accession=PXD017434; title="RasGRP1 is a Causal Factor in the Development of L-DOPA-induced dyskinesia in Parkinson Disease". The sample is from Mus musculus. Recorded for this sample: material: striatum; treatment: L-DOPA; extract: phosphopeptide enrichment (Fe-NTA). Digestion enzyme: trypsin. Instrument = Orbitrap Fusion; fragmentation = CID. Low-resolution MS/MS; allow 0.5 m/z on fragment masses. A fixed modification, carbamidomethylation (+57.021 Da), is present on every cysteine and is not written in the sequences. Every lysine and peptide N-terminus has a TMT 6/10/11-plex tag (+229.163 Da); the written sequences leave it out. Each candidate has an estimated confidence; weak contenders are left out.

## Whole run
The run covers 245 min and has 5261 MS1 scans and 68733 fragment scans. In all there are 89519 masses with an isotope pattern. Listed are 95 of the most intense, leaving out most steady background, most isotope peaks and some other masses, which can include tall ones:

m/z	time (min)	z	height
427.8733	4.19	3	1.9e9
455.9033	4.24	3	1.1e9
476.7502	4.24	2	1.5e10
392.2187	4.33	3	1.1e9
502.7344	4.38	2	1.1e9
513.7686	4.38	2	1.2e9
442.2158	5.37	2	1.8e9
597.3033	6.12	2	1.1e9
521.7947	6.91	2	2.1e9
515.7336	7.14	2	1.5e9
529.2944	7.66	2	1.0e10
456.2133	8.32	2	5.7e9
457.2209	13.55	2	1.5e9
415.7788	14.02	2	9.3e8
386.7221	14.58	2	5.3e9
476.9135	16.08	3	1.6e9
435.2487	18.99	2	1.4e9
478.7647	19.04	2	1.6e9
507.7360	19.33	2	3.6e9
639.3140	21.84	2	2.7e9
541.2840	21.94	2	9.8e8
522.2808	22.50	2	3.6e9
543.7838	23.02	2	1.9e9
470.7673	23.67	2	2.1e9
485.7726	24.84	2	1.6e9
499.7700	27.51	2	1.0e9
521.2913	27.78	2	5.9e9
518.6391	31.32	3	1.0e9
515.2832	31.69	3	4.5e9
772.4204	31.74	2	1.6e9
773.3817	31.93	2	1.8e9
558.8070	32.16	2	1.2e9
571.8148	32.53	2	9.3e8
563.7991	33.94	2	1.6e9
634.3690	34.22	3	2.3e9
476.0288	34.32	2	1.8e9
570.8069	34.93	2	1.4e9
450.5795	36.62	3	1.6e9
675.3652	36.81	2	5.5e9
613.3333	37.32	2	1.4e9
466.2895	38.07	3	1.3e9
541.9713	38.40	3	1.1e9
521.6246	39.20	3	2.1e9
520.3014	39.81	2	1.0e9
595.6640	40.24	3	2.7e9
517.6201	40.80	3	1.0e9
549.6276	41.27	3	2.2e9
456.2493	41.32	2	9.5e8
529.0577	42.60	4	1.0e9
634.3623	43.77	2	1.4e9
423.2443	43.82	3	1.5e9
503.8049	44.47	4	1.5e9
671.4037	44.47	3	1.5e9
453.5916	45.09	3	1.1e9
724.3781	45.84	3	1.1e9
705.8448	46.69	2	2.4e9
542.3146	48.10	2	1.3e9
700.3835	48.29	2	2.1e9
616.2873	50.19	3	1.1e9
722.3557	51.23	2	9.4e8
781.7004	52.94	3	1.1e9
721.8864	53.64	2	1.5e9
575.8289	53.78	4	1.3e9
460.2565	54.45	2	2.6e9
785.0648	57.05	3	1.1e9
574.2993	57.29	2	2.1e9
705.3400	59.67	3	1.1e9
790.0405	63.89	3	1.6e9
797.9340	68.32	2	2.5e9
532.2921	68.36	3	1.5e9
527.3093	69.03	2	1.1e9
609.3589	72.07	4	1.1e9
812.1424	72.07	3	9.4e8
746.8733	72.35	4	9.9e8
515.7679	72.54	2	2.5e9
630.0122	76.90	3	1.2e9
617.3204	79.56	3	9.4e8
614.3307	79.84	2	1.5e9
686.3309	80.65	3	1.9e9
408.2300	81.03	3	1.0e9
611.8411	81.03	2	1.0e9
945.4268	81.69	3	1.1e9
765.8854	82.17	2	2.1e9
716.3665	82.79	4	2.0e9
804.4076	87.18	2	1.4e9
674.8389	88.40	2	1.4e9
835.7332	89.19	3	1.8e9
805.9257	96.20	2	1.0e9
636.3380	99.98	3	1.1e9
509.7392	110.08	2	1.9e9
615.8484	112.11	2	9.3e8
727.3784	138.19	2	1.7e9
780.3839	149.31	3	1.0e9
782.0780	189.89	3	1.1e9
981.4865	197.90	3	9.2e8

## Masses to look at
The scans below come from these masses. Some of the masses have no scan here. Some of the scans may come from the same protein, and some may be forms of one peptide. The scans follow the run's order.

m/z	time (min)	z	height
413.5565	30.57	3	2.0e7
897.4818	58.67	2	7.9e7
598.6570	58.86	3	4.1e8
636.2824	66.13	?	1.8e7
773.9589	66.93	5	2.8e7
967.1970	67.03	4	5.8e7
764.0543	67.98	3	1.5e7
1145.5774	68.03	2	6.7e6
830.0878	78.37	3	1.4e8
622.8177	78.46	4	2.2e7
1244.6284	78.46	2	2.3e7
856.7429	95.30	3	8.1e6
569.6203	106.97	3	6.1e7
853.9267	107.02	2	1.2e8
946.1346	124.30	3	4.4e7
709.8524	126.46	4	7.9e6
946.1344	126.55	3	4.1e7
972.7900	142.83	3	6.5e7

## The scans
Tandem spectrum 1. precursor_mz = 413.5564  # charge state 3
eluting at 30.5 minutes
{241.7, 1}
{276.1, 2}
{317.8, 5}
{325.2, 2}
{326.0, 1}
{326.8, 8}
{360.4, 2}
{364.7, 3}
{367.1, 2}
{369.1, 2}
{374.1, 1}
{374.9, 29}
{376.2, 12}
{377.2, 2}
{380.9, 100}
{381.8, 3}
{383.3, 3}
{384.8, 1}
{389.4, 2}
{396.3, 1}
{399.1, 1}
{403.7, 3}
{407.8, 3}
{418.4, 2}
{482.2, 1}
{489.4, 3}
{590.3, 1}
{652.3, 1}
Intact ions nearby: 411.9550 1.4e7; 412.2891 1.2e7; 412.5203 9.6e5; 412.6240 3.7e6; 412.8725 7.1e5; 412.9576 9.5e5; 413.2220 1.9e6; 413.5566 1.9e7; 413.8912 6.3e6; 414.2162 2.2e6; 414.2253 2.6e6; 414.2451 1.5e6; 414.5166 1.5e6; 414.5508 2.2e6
Interpretation: GPST(ph)PGGK
Posterior probability: 60%
Could also be: GPS(ph)TPGGK, probability 30%
Source protein: AT-rich interactive domain-containing protein 2 (Arid2, E9Q7E2)
Ions assigned, assuming the first: 380.9 precursor-98^3, 374.9 b5^2, 317.8 b4-18^2, 407.8 precursor-18^3, 383.3 b7-98^2, 403.7 b6^2

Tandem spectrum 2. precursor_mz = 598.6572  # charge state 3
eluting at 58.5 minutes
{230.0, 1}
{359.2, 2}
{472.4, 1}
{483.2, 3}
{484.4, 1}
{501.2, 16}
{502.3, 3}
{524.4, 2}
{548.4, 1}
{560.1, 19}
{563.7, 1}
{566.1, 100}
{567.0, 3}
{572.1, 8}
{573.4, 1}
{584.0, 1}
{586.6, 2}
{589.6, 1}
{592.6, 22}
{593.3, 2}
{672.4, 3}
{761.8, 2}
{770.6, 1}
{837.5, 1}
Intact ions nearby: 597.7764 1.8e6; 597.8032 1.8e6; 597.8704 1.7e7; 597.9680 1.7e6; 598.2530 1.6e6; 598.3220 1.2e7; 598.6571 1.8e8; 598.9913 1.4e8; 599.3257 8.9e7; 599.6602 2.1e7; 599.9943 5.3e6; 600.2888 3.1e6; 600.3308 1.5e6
Interpretation: EIEAPKS(ph)PGTAR
Posterior probability: 95%
Source protein: Synaptojanin-1 (Synj1, Q8CHC4)
Ions assigned: 566.1 precursor-98^3, 592.6 precursor-18^3, 501.2 y5, 502.3 y5 13C, 483.2 y5-18, 672.4 b4, 359.2 b1

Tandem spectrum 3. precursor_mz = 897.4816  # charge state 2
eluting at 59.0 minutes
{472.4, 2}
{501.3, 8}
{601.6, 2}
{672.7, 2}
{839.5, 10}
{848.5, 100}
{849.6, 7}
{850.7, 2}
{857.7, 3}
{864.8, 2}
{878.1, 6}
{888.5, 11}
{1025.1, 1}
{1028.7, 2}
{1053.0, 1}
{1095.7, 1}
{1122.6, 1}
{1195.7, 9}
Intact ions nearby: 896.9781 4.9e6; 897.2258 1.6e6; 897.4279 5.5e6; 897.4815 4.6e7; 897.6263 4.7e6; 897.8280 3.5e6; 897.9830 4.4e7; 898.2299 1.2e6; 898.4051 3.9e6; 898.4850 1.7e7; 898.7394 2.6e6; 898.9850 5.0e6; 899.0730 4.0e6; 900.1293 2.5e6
Interpretation: EIEAPKS(ph)PGTAR
Posterior probability: 90%
Source protein: Synaptojanin-1 (Synj1, Q8CHC4)
Ions assigned: 848.5 precursor-98^2, 888.5 precursor-18^2, 1195.7 b7-98, 501.3 y5, 601.6 b3, 1095.7 y9-98

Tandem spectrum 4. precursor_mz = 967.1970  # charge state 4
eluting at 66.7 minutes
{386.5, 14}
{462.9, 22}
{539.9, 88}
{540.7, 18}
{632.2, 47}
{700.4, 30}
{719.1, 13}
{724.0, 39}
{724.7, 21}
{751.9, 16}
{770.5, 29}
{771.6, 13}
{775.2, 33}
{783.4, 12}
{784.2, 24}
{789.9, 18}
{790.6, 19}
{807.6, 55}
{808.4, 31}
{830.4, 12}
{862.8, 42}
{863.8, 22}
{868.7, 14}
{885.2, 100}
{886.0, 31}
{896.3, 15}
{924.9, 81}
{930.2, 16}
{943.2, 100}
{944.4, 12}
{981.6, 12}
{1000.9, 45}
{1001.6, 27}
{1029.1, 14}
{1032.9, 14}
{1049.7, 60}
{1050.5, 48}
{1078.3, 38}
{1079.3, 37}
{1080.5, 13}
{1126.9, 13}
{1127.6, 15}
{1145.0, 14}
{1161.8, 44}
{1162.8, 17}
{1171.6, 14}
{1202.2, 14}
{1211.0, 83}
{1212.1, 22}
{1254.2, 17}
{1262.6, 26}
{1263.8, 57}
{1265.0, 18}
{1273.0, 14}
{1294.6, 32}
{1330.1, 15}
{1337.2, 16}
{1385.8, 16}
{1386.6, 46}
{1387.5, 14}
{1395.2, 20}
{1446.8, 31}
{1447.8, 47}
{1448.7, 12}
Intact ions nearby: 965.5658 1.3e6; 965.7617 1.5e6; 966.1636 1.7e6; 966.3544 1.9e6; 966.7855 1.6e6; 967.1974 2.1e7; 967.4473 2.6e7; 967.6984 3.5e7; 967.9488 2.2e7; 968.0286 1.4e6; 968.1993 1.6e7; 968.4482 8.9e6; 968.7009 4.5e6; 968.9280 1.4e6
Interpretation: RDSDMAS(ph)HIQQPGGHGNPGPAPSPSPGPGPGPGASER
Posterior probability: 70%
Could also be: RDS(ph)DMASHIQQPGGHGNPGPAPSPSPGPGPGPGASER, probability 15%
Source protein: Asc-type amino acid transporter 1 (Slc7a10, P63115)
Ions assigned, assuming the first: 885.2 y20^2, 539.9 y12^2, 1211.0 b21^2, 632.2 y14^2, 1161.8 b21-98^2, 724.0 y16^2, 1446.8 y16, 770.5 y8, 1262.6 y14, 462.9 y10^2, 1385.8 b25-18^2, 1273.0 y28^2, 1145.0 y26^2, 771.6 y8 13C, 1126.9 b19^2 or b34-98^3, 981.6 y11

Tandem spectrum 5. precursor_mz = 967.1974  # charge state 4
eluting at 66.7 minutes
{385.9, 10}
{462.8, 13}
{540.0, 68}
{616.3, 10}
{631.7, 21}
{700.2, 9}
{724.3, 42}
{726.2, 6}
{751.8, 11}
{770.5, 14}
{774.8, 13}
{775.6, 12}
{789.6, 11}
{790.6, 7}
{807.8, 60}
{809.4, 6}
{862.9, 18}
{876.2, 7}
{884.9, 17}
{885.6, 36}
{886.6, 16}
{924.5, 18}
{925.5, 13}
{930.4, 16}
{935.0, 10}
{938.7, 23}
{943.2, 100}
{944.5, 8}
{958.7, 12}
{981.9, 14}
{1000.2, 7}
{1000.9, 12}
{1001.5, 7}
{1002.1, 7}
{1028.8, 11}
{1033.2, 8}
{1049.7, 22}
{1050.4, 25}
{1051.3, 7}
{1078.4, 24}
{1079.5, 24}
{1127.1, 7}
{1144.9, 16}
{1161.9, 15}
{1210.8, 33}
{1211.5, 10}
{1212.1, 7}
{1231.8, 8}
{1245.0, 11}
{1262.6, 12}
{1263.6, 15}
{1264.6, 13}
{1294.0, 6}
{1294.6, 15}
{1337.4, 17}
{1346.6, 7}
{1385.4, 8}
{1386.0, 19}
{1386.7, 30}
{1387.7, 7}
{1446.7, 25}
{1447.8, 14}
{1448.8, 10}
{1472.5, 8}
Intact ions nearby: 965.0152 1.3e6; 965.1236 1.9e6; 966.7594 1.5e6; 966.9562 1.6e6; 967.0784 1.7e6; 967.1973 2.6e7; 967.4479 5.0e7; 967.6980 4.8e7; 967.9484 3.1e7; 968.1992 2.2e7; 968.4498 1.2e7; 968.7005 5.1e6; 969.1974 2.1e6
Interpretation: RDSDMAS(ph)HIQQPGGHGNPGPAPSPSPGPGPGPGASER
Posterior probability: 70%
Could also be: RDS(ph)DMASHIQQPGGHGNPGPAPSPSPGPGPGPGASER, probability 10%
Source protein: Asc-type amino acid transporter 1 (Slc7a10, P63115)
Ions assigned, assuming the first: 540.0 y12^2, 807.8 y18^2, 724.3 y16^2, 1210.8 b21^2, 1446.7 y16, 1078.4 y12, 924.5 y10, 884.9 y20^2, 1144.9 y26^2, 1161.9 b21-98^2, 1263.6 y28-18^2, 1447.8 y16 13C, 770.5 y8, 925.5 y10 13C, 462.8 y10^2, 1262.6 y14, 789.6 b12-98^2, 385.9 y8^2, 616.3 y6, 809.4 y9-18

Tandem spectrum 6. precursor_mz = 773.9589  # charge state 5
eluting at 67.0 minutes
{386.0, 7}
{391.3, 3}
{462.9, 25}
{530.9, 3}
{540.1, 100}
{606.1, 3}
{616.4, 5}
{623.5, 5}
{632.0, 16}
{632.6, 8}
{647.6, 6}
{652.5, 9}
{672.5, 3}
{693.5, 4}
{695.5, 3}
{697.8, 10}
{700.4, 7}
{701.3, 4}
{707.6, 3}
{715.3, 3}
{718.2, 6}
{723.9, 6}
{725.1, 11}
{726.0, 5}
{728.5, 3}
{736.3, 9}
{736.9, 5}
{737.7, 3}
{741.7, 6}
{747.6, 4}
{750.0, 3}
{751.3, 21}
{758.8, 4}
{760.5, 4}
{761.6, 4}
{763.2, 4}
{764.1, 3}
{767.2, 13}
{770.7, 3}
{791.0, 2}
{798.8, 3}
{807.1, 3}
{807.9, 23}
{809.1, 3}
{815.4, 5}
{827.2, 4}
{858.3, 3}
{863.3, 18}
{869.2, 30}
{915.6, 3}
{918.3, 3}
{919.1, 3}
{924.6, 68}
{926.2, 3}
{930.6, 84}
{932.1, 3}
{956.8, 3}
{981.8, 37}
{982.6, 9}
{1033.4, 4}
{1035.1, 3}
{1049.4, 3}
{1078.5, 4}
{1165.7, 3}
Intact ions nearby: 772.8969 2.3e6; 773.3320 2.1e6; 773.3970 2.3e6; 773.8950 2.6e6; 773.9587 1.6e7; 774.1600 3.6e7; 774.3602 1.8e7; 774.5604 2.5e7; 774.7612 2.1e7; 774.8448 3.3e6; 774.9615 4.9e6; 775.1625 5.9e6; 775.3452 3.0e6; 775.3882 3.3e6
Interpretation: RDSDMASHIQQPGGHGNPGPAPS(ph)PSPGPGPGPGASER
Posterior probability: 60%
Could also be: RDSDMASHIQQPGGHGNPGPAPSPS(ph)PGPGPGPGASER, probability 20%; RDSDMAS(ph)HIQQPGGHGNPGPAPSPSPGPGPGPGASER, probability 5%
Source protein: Asc-type amino acid transporter 1 (Slc7a10, P63115)
Ions assigned, assuming the first: 540.1 y12^2, 924.6 y10, 981.8 y11 or b27^3, 869.2 b23^3, 462.9 y10^2, 632.0 y14^2, 725.1 b19^3 or y25-98^3, 616.4 y6, 1165.7 y13, 391.3 y3

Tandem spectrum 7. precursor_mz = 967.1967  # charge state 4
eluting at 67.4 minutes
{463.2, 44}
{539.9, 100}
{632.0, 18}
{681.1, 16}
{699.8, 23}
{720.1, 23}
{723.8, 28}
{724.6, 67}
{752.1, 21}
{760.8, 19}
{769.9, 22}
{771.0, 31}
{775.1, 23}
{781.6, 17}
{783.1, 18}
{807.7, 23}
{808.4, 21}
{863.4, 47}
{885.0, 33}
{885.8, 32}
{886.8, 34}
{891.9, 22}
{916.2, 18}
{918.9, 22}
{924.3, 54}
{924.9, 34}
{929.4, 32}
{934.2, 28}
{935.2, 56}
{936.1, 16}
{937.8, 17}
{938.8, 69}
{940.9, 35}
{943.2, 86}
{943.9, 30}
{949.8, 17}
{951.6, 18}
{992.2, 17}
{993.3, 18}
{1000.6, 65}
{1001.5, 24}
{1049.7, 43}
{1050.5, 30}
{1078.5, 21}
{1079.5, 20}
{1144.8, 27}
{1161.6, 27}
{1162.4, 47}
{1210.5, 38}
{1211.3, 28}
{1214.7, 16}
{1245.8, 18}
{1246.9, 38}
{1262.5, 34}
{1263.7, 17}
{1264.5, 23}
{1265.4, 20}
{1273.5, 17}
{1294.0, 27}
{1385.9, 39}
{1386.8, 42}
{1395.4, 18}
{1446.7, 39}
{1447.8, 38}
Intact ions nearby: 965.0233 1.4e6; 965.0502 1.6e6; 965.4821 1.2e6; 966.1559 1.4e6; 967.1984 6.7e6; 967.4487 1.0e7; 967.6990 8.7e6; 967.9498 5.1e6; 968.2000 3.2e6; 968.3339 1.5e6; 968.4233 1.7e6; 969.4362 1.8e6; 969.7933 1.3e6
Interpretation: RDSDMAS(ph)HIQQPGGHGNPGPAPSPSPGPGPGPGASER
Posterior probability: 75%
Could also be: RDS(ph)DMASHIQQPGGHGNPGPAPSPSPGPGPGPGASER, probability 10%
Source protein: Asc-type amino acid transporter 1 (Slc7a10, P63115)
Ions assigned, assuming the first: 539.9 y12^2, 943.2 precursor-98^4, 1000.6 b17-98^2, 924.3 y10, 1446.7 y16, 1447.8 y16 13C, 1210.5 b21^2, 1262.5 y14, 886.8 y29^3, 885.0 y20^2, 723.8 y16^2, 1144.8 y26^2, 1161.6 b21-98^2, 807.7 y18^2 or b21^3, 1078.5 y12, 632.0 y14^2, 1263.7 y28-18^2

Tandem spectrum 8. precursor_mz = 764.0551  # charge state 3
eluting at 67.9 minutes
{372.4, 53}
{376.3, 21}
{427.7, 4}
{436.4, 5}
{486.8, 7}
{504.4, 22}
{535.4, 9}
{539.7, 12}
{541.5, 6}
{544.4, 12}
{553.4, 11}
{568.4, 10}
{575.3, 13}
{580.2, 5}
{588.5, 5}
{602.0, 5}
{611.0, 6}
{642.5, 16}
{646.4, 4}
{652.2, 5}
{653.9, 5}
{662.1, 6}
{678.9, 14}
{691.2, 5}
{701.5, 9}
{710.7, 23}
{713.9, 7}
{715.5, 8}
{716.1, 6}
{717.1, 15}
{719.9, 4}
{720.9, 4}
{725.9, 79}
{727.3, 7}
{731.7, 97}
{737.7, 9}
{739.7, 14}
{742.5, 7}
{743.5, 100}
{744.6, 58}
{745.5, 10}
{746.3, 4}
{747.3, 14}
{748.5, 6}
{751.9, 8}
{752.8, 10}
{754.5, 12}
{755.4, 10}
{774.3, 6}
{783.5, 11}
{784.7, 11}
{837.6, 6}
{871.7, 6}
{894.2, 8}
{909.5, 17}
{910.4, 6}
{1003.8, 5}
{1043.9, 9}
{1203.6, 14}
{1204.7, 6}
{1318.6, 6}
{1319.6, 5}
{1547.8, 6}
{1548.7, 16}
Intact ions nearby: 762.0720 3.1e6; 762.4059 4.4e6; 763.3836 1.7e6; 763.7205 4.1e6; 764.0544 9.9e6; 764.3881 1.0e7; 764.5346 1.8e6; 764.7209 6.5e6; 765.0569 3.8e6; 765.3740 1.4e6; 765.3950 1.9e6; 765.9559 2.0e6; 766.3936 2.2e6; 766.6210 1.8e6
Interpretation: GPPSSQGS(ph)PVDTQPAAQK
Posterior probability: 95%
Source protein: Synaptojanin-1 (Synj1, Q8CHC4)
Ions assigned: 743.5 y5, 731.7 precursor-98^3, 725.9 y11^2, 744.6 y5 13C, 372.4 y5^2, 710.7 b12^2, 504.4 y2, 376.3 y1, 642.5 y10^2, 717.1 y11-18^2, 1203.6 b10, 575.3 y3, 754.5 y12^2, 783.5 b6, 568.4 b4, 701.5 b12-18^2, 894.2 b16^2, 486.8 y7^2, 1318.6 b11, 1204.7 b10 13C, 1547.8 b13, 871.7 y6, 611.0 b11-98^2, 436.4 y6^2, 1319.6 b11 13C, 646.4 y4

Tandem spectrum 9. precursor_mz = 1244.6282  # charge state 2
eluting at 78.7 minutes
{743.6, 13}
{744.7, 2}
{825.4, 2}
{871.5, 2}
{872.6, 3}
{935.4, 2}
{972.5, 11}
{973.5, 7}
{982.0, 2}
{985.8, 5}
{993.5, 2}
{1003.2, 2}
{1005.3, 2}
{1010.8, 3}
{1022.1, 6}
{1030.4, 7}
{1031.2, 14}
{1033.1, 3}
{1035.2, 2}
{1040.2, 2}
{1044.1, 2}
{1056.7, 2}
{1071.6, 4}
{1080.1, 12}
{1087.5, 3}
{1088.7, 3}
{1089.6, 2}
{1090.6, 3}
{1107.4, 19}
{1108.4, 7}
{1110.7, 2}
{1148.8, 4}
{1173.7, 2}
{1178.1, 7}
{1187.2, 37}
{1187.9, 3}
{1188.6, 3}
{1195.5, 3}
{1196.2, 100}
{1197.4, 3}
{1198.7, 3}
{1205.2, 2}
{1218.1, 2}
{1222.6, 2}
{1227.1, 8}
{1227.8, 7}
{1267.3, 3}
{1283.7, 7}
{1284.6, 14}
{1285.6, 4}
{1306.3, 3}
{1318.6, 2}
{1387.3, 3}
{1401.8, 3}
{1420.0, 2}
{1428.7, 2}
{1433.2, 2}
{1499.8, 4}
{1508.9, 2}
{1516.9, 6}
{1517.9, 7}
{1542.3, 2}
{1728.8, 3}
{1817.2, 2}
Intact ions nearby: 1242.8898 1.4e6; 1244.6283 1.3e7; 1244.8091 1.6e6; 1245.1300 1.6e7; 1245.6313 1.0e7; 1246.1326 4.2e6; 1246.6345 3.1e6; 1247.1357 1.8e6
Interpretation: TPGPPSSQGS(ph)PVDTQPAAQK
Posterior probability: 45%
Could also be: TPGPPSS(ph)QGSPVDTQPAAQK, probability 20%; TPGPPS(ph)SQGSPVDTQPAAQK, probability 15%; T(ph)PGPPSSQGSPVDTQPAAQK, probability 10%
Source protein: Synaptojanin-1 (Synj1, Q8CHC4)
Ions assigned, assuming the first: 1187.2 y9, 1107.4 b10-98, 1284.6 b11-18, 1031.2 y18^2, 743.6 y5, 972.5 y7, 1108.4 b10-98 13C, 1283.7 y10, 973.5 y7 13C, 1516.9 b13, 1499.8 b13-17, 1087.5 y8, 1188.6 b10-17, 1401.8 b12, 1728.8 b15-17, 744.7 y5 13C

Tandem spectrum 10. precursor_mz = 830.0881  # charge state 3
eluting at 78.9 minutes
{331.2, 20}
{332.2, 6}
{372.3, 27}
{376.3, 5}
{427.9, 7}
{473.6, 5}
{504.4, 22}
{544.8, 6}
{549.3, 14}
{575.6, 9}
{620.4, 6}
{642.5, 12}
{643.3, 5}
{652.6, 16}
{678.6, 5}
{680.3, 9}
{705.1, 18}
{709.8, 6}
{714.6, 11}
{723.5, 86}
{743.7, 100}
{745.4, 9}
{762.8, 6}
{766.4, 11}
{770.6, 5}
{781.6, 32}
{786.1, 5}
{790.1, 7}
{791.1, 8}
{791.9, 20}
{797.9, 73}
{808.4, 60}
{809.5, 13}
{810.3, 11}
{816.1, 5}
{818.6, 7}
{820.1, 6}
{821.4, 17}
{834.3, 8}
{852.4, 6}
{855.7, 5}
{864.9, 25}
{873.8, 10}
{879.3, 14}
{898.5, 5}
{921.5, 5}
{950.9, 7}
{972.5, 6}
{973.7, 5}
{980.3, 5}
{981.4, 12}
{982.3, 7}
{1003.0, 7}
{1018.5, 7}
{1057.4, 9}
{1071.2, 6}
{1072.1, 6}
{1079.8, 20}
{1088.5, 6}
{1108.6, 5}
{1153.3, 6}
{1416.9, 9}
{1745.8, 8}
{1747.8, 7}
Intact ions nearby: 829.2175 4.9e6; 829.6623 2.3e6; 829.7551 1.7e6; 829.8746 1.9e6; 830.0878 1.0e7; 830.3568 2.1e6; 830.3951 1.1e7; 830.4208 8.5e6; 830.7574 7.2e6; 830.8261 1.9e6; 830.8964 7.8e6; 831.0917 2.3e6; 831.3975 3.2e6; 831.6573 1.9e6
Compared with scan 8, this peptide measures about 198.10 Da heavier. Recurring here: that scan's y1, y2, y3, y5, y5^2 and y10^2. Shifted by that mass: scan 8's b4 to 766.4 (b6 here), b6 to 981.4 (b8 here), b13 to 1745.8 (b15 here).
Interpretation: TPGPPSSQGS(ph)PVDTQPAAQK
Posterior probability: 95%
Source protein: Synaptojanin-1 (Synj1, Q8CHC4)
Ions assigned: 743.7 y5, 797.9 precursor-98^3, 372.3 y5^2, 504.4 y2, 1079.8 y19^2, 331.2 b1, 652.6 b12-98^2, 642.5 y10^2, 981.4 b8, 766.4 b6, 873.8 b15^2, 575.6 y3, 1057.4 b19^2, 745.4 y12-18^2, 1745.8 b15, 982.3 b8 13C, 818.6 y13^2, 972.5 y7, 709.8 b13-98^2, 376.3 y1

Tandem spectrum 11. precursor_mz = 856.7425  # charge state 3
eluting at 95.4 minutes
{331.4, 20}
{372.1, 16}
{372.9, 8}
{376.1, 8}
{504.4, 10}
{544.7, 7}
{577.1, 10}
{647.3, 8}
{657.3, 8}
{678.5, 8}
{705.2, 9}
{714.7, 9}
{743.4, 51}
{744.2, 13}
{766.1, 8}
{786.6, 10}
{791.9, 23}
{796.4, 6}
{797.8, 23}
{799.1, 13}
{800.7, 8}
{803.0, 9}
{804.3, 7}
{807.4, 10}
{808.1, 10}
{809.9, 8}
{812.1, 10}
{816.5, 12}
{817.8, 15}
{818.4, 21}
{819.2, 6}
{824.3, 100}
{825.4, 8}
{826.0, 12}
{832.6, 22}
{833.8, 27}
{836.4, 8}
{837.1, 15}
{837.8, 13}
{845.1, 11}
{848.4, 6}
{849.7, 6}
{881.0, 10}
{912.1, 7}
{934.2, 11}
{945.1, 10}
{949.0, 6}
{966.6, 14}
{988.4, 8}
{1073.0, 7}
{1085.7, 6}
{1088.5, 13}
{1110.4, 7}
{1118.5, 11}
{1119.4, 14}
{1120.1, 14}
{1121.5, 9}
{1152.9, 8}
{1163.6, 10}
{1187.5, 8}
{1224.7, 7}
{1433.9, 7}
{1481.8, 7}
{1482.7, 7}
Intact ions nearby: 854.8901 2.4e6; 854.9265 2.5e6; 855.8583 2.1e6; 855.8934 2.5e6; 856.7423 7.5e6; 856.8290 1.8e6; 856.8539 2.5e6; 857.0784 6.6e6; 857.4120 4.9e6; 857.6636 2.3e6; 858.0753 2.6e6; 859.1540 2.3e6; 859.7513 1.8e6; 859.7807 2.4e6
Compared with scan 10, the neutral mass is about 79.96 Da heavier. The peaks in common include scan 10's y1, y2, y5 and y13^2. Moved by the same mass, divided by the ion's charge: scan 10's y19^2 to 1119.4.
Interpretation: TPGPPSS(ph)QGS(ph)PVDTQPAAQK
Posterior probability: 60%
Could also be: TPGPPS(ph)SQGS(ph)PVDTQPAAQK, probability 30%
Source protein: Synaptojanin-1 (Synj1, Q8CHC4)
Ions assigned, assuming the first: 824.3 precursor-98^3, 743.4 y5, 818.4 y13^2, 1119.4 y19^2, 744.2 y5 13C, 799.1 b13^2, 1118.5 b9, 945.1 y16-98^2 or y15^2, 504.4 y2, 376.1 y1, 988.4 b17-18^2, 1187.5 b10-98, 1482.7 b12 13C, 1481.8 b12, 1110.4 y19-18^2

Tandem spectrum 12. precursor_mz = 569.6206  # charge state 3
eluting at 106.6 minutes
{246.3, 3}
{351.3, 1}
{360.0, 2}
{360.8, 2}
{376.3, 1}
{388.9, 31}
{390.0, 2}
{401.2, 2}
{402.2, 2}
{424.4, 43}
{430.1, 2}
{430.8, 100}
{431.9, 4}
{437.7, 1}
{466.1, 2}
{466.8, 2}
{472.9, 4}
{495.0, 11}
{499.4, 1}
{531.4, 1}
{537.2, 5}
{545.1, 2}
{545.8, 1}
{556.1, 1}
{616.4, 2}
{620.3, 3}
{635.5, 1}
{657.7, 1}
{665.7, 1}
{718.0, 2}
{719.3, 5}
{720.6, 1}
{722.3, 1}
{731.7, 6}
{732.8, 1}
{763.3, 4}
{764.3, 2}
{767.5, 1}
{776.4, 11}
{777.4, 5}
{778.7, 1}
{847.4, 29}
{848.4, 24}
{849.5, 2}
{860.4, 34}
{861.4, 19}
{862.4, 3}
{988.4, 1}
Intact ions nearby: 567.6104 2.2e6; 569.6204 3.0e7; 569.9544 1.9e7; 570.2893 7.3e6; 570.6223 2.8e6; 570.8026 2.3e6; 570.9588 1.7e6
Interpretation: EFGGVGAPPS(ph)PGVAR
Posterior probability: 99%
Source protein: Synaptojanin-1 (Synj1, Q8CHC4)
Ions assigned: 430.8 y8^2, 424.4 b7^2, 860.4 y8, 388.9 b6^2, 847.4 b7, 861.4 y8 13C, 776.4 b6, 495.0 y10^2, 777.4 b6 13C, 719.3 b5, 763.3 y7, 472.9 b8^2, 620.3 b4, 246.3 y2, 764.3 y7 13C, 402.2 y4, 466.1 y9^2, 988.4 y10

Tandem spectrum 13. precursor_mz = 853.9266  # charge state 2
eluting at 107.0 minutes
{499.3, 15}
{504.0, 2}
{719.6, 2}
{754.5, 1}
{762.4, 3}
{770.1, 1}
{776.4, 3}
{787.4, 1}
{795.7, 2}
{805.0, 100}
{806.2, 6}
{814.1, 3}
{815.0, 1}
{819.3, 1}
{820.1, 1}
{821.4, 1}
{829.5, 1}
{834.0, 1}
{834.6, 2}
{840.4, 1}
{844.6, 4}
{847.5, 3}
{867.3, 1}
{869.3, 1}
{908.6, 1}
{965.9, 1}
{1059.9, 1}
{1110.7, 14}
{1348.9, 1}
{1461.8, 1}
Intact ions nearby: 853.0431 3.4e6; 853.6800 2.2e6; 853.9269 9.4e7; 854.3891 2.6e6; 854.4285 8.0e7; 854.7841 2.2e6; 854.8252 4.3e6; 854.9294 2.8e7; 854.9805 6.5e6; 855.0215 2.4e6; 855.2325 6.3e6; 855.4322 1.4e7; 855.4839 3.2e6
Interpretation: EFGGVGAPPS(ph)PGVAR
Posterior probability: 90%
Source protein: Synaptojanin-1 (Synj1, Q8CHC4)
Ions assigned: 805.0 precursor-98^2, 499.3 y5, 1110.7 b10-98, 776.4 b6, 762.4 y8-98, 847.5 b7

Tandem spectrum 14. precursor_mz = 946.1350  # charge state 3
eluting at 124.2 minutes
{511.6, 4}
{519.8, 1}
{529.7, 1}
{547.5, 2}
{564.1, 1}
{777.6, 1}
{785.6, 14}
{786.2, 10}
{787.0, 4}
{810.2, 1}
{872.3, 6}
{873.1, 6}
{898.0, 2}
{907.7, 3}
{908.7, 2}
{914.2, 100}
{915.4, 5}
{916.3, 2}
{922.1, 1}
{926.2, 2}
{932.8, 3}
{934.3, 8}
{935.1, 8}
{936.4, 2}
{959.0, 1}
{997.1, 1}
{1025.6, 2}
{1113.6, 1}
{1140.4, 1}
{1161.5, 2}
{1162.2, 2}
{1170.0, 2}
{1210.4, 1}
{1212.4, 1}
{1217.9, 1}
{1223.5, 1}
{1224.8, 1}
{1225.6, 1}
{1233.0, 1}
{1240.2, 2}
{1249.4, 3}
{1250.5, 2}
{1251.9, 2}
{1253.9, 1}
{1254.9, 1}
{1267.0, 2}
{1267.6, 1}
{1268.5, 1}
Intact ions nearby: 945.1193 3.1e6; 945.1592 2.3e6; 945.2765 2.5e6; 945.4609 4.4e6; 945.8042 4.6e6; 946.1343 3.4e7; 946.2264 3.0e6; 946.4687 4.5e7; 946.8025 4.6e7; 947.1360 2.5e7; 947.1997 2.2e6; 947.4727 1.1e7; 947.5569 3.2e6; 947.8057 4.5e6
Interpretation: TSPCQS(ph)PTVPEYSAPSLPIRPSR
Posterior probability: 55%
Could also be: TS(ph)PCQSPTVPEYSAPSLPIRPSR, probability 30%
Source protein: Synaptojanin-1 (Synj1, Q8CHC4)
Ions assigned, assuming the first: 785.6 y14^2, 786.2 b5-17, 934.3 y17^2, 1249.4 b9-18, 547.5 y10^2

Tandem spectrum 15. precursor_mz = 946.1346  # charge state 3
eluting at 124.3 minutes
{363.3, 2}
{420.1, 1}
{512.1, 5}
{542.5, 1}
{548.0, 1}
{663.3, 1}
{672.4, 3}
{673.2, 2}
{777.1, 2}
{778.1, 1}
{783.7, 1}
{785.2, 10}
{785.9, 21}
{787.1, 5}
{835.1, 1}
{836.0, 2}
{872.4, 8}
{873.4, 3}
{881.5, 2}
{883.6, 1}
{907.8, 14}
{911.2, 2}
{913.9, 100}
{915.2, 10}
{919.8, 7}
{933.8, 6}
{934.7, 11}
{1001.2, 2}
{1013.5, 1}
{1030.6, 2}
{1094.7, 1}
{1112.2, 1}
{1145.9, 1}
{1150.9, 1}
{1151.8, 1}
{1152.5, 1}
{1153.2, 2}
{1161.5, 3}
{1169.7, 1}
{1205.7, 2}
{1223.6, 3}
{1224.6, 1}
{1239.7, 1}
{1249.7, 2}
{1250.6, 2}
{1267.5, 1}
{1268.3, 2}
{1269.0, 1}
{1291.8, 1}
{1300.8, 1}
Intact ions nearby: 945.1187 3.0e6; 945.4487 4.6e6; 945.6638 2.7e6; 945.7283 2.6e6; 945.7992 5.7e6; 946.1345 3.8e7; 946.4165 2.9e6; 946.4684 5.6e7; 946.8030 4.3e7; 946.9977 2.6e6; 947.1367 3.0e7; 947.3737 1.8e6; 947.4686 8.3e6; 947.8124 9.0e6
Interpretation: TSPCQS(ph)PTVPEYSAPSLPIRPSR
Posterior probability: 65%
Could also be: TS(ph)PCQSPTVPEYSAPSLPIRPSR, probability 20%
Source protein: Synaptojanin-1 (Synj1, Q8CHC4)
Ions assigned, assuming the first: 913.9 precursor-98^3, 907.8 b14^2 or b15-98^2, 785.2 y14^2 or b5-18, 933.8 y17^2, 512.1 y9^2, 672.4 y12^2, 1250.6 b9-17, 363.3 y6^2

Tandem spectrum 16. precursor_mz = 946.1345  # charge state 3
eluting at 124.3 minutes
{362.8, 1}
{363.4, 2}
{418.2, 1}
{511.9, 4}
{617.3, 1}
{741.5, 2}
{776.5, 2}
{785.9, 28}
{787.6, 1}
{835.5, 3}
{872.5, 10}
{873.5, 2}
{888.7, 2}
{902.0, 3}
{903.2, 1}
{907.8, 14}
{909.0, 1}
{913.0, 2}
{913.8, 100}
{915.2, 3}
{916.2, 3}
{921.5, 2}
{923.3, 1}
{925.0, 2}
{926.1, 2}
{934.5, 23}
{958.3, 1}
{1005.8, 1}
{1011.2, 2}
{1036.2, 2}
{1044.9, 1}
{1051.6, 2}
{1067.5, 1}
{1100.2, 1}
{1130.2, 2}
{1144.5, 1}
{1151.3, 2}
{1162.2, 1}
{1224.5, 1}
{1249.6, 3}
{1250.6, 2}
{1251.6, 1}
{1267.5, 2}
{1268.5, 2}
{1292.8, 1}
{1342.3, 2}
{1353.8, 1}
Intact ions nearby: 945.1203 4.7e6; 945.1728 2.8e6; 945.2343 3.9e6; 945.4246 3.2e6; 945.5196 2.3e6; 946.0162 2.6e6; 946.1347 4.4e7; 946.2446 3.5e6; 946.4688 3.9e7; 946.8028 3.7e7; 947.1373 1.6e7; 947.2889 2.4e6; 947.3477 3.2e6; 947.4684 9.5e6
Interpretation: TSPCQS(ph)PTVPEYSAPSLPIRPSR
Posterior probability: 65%
Could also be: TS(ph)PCQSPTVPEYSAPSLPIRPSR, probability 10%; TSPCQSPT(ph)VPEYSAPSLPIRPSR, probability 10%
Source protein: Synaptojanin-1 (Synj1, Q8CHC4)
Ions assigned, assuming the first: 913.8 precursor-98^3, 785.9 y14^2, 907.8 b14^2 or b15-98^2, 872.5 b13^2 or b6-98, 511.9 y9^2, 1249.6 b9-18, 925.0 y17-18^2, 1267.5 b9, 1268.5 b9 13C

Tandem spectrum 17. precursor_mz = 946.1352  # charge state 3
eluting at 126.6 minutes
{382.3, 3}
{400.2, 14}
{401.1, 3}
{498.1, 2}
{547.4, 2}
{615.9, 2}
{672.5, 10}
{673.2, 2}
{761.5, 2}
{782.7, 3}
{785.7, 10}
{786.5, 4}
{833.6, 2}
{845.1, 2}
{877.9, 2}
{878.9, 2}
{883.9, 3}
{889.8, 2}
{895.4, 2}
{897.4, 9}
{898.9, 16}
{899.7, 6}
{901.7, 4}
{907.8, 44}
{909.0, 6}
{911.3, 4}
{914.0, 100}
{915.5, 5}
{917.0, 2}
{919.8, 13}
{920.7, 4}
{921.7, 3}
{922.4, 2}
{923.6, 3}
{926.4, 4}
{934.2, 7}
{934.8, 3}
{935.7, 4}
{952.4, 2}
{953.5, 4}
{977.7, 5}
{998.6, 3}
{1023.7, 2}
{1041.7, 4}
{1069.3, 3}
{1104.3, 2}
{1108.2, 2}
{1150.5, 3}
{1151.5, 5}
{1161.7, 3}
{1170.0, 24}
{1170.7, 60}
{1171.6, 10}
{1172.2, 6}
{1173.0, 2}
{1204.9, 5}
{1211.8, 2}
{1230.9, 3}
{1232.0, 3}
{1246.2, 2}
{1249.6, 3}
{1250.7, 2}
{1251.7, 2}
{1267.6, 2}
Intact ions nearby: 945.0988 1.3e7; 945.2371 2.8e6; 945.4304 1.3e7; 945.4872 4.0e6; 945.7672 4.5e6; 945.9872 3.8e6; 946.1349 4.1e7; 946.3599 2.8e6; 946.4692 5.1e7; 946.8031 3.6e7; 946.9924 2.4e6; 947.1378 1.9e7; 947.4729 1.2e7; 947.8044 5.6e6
Interpretation: TS(ph)PCQSPTVPEYSAPSLPIRPSR
Posterior probability: 85%
Source protein: Synaptojanin-1 (Synj1, Q8CHC4)
Ions assigned: 914.0 precursor-98^3, 907.8 b14^2, 1170.0 y21^2, 898.9 b14-18^2, 400.2 b2-98, 672.5 y12^2, 785.7 y14^2, 934.2 y17^2, 977.7 y18^2, 1151.5 b8-17, 1041.7 y19^2, 953.5 b6-17, 401.1 b2-98 13C, 1249.6 b9-18, 1150.5 b8-18, 1250.7 b9-18 13C, 498.1 b2, 1267.6 b9, 952.4 b6-18

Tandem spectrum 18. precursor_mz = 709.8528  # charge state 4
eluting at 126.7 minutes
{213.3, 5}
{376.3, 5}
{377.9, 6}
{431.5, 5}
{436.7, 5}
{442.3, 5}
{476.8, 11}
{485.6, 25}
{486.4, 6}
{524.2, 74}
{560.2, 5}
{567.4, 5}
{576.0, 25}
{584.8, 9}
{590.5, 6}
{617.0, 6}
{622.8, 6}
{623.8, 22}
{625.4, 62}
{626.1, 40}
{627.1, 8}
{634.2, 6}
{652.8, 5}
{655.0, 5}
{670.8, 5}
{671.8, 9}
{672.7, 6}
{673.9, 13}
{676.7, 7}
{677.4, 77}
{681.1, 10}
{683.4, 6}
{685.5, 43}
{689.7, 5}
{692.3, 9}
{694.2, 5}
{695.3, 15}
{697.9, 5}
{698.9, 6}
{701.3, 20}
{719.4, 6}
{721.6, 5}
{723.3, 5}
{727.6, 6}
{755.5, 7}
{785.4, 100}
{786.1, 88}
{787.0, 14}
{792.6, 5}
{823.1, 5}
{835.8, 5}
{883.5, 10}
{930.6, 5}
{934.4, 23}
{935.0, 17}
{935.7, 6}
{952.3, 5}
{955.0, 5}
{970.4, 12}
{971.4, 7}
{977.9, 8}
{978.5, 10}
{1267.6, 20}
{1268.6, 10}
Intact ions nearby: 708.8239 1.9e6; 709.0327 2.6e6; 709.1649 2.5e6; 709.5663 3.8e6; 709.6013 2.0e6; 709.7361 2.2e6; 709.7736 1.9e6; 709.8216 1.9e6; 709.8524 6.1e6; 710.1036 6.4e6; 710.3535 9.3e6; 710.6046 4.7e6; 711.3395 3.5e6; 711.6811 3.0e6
Same neutral mass as scan 17, in a different charge state and at about the same time. Shared peaks include that scan's b9, y17^2 and y18^2.
Interpretation: TS(ph)PCQSPTVPEYSAPSLPIRPSR
Posterior probability: 85%
Source protein: Synaptojanin-1 (Synj1, Q8CHC4)
Ions assigned: 785.4 y14^2 or b5-98, 524.2 y14^3, 685.5 precursor-98^4, 934.4 y17^2, 1267.6 b9, 970.4 b6, 1268.6 b9 13C, 883.5 b5, 584.8 b8^2 or y16-18^3, 977.9 y18^2, 755.5 b4, 971.4 b6 13C, 567.4 a3

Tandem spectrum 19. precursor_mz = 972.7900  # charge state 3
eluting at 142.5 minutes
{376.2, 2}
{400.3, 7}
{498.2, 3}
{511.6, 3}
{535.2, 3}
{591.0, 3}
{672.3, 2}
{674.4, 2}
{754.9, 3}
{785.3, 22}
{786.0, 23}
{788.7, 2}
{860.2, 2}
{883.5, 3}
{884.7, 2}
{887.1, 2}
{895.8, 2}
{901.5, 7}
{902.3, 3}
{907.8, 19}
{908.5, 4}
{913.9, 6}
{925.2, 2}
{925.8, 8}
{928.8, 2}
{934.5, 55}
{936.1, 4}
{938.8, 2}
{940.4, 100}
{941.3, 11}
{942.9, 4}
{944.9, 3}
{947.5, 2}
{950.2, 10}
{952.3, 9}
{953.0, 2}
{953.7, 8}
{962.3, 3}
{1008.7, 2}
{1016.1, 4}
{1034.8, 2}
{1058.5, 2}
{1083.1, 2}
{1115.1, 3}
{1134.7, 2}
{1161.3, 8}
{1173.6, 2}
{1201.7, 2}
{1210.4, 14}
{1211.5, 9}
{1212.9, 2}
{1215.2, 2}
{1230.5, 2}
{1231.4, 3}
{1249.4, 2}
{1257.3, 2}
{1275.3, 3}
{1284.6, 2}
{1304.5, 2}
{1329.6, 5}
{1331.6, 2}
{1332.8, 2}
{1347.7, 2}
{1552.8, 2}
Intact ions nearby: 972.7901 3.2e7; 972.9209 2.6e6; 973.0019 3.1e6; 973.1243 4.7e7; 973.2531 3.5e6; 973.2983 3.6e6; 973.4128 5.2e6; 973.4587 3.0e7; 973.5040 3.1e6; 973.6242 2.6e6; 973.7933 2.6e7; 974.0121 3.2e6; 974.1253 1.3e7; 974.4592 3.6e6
Compared with scan 17, this peptide measures about 79.96 Da heavier. Shared peaks include scan 17's b2, y12^2 and y17^2. Shifted by that mass, divided by the ion's charge: that scan's b9 to 1347.7, y21^2 to 1210.4.
Interpretation: TS(ph)PCQS(ph)PTVPEYSAPSLPIRPSR
Posterior probability: 80%
Could also be: T(ph)SPCQS(ph)PTVPEYSAPSLPIRPSR, probability 5%
Source protein: Synaptojanin-1 (Synj1, Q8CHC4)
Ions assigned, assuming the first: 940.4 precursor-98^3, 934.5 y17^2, 785.3 b5-98 or y14^2, 1210.4 y21^2, 952.3 b6-98, 1161.3 y21-98^2 or y20^2, 400.3 b2-98, 1329.6 b9-18, 908.5 y8-17, 1231.4 b8-17, 883.5 b5, 498.2 b2, 947.5 b15-98^2, 1552.8 y14-17, 672.3 y12^2, 1347.7 b9, 1284.6 y22-18^2

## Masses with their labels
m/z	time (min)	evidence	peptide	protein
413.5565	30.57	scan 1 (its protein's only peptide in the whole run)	GPST(ph)PGGK (site uncertain)	Arid2 (rests on one peptide)
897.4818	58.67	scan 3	EIEAPKS(ph)PGTAR	Synj1
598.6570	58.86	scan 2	EIEAPKS(ph)PGTAR	Synj1
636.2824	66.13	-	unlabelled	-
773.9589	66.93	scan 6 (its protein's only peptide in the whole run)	RDSDMASHIQQPGGHGNPGPAPS(ph)PSPGPGPGPGASER (site uncertain)	Slc7a10 (rests on one peptide)
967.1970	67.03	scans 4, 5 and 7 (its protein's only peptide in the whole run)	RDSDMAS(ph)HIQQPGGHGNPGPAPSPSPGPGPGPGASER (site uncertain)	Slc7a10 (rests on one peptide)
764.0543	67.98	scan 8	GPPSSQGS(ph)PVDTQPAAQK	Synj1
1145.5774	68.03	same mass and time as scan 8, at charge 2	GPPSSQGS(ph)PVDTQPAAQK	Synj1
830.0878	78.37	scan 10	TPGPPSSQGS(ph)PVDTQPAAQK	Synj1
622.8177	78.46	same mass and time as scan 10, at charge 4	TPGPPSSQGS(ph)PVDTQPAAQK	Synj1
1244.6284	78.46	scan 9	TPGPPSSQGS(ph)PVDTQPAAQK (site uncertain)	Synj1
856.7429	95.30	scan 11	TPGPPSS(ph)QGS(ph)PVDTQPAAQK (site uncertain)	Synj1
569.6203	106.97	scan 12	EFGGVGAPPS(ph)PGVAR	Synj1
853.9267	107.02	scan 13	EFGGVGAPPS(ph)PGVAR	Synj1
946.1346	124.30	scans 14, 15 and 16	TSPCQS(ph)PTVPEYSAPSLPIRPSR (site uncertain)	Synj1
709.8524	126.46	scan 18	TS(ph)PCQSPTVPEYSAPSLPIRPSR	Synj1
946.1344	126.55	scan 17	TS(ph)PCQSPTVPEYSAPSLPIRPSR	Synj1
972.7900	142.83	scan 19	TS(ph)PCQS(ph)PTVPEYSAPSLPIRPSR (site uncertain)	Synj1

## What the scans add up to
- Scans 2, 3, 8, 9, 10, 11, 12, 13, 14, 15, 16, 17, 18 and 19: 5 peptides of Synaptojanin-1 (Synj1, Q8CHC4). These scans cover residues 1048-1070, 1075-1094, 1138-1152 and 1154-1165 of its 1574 residues.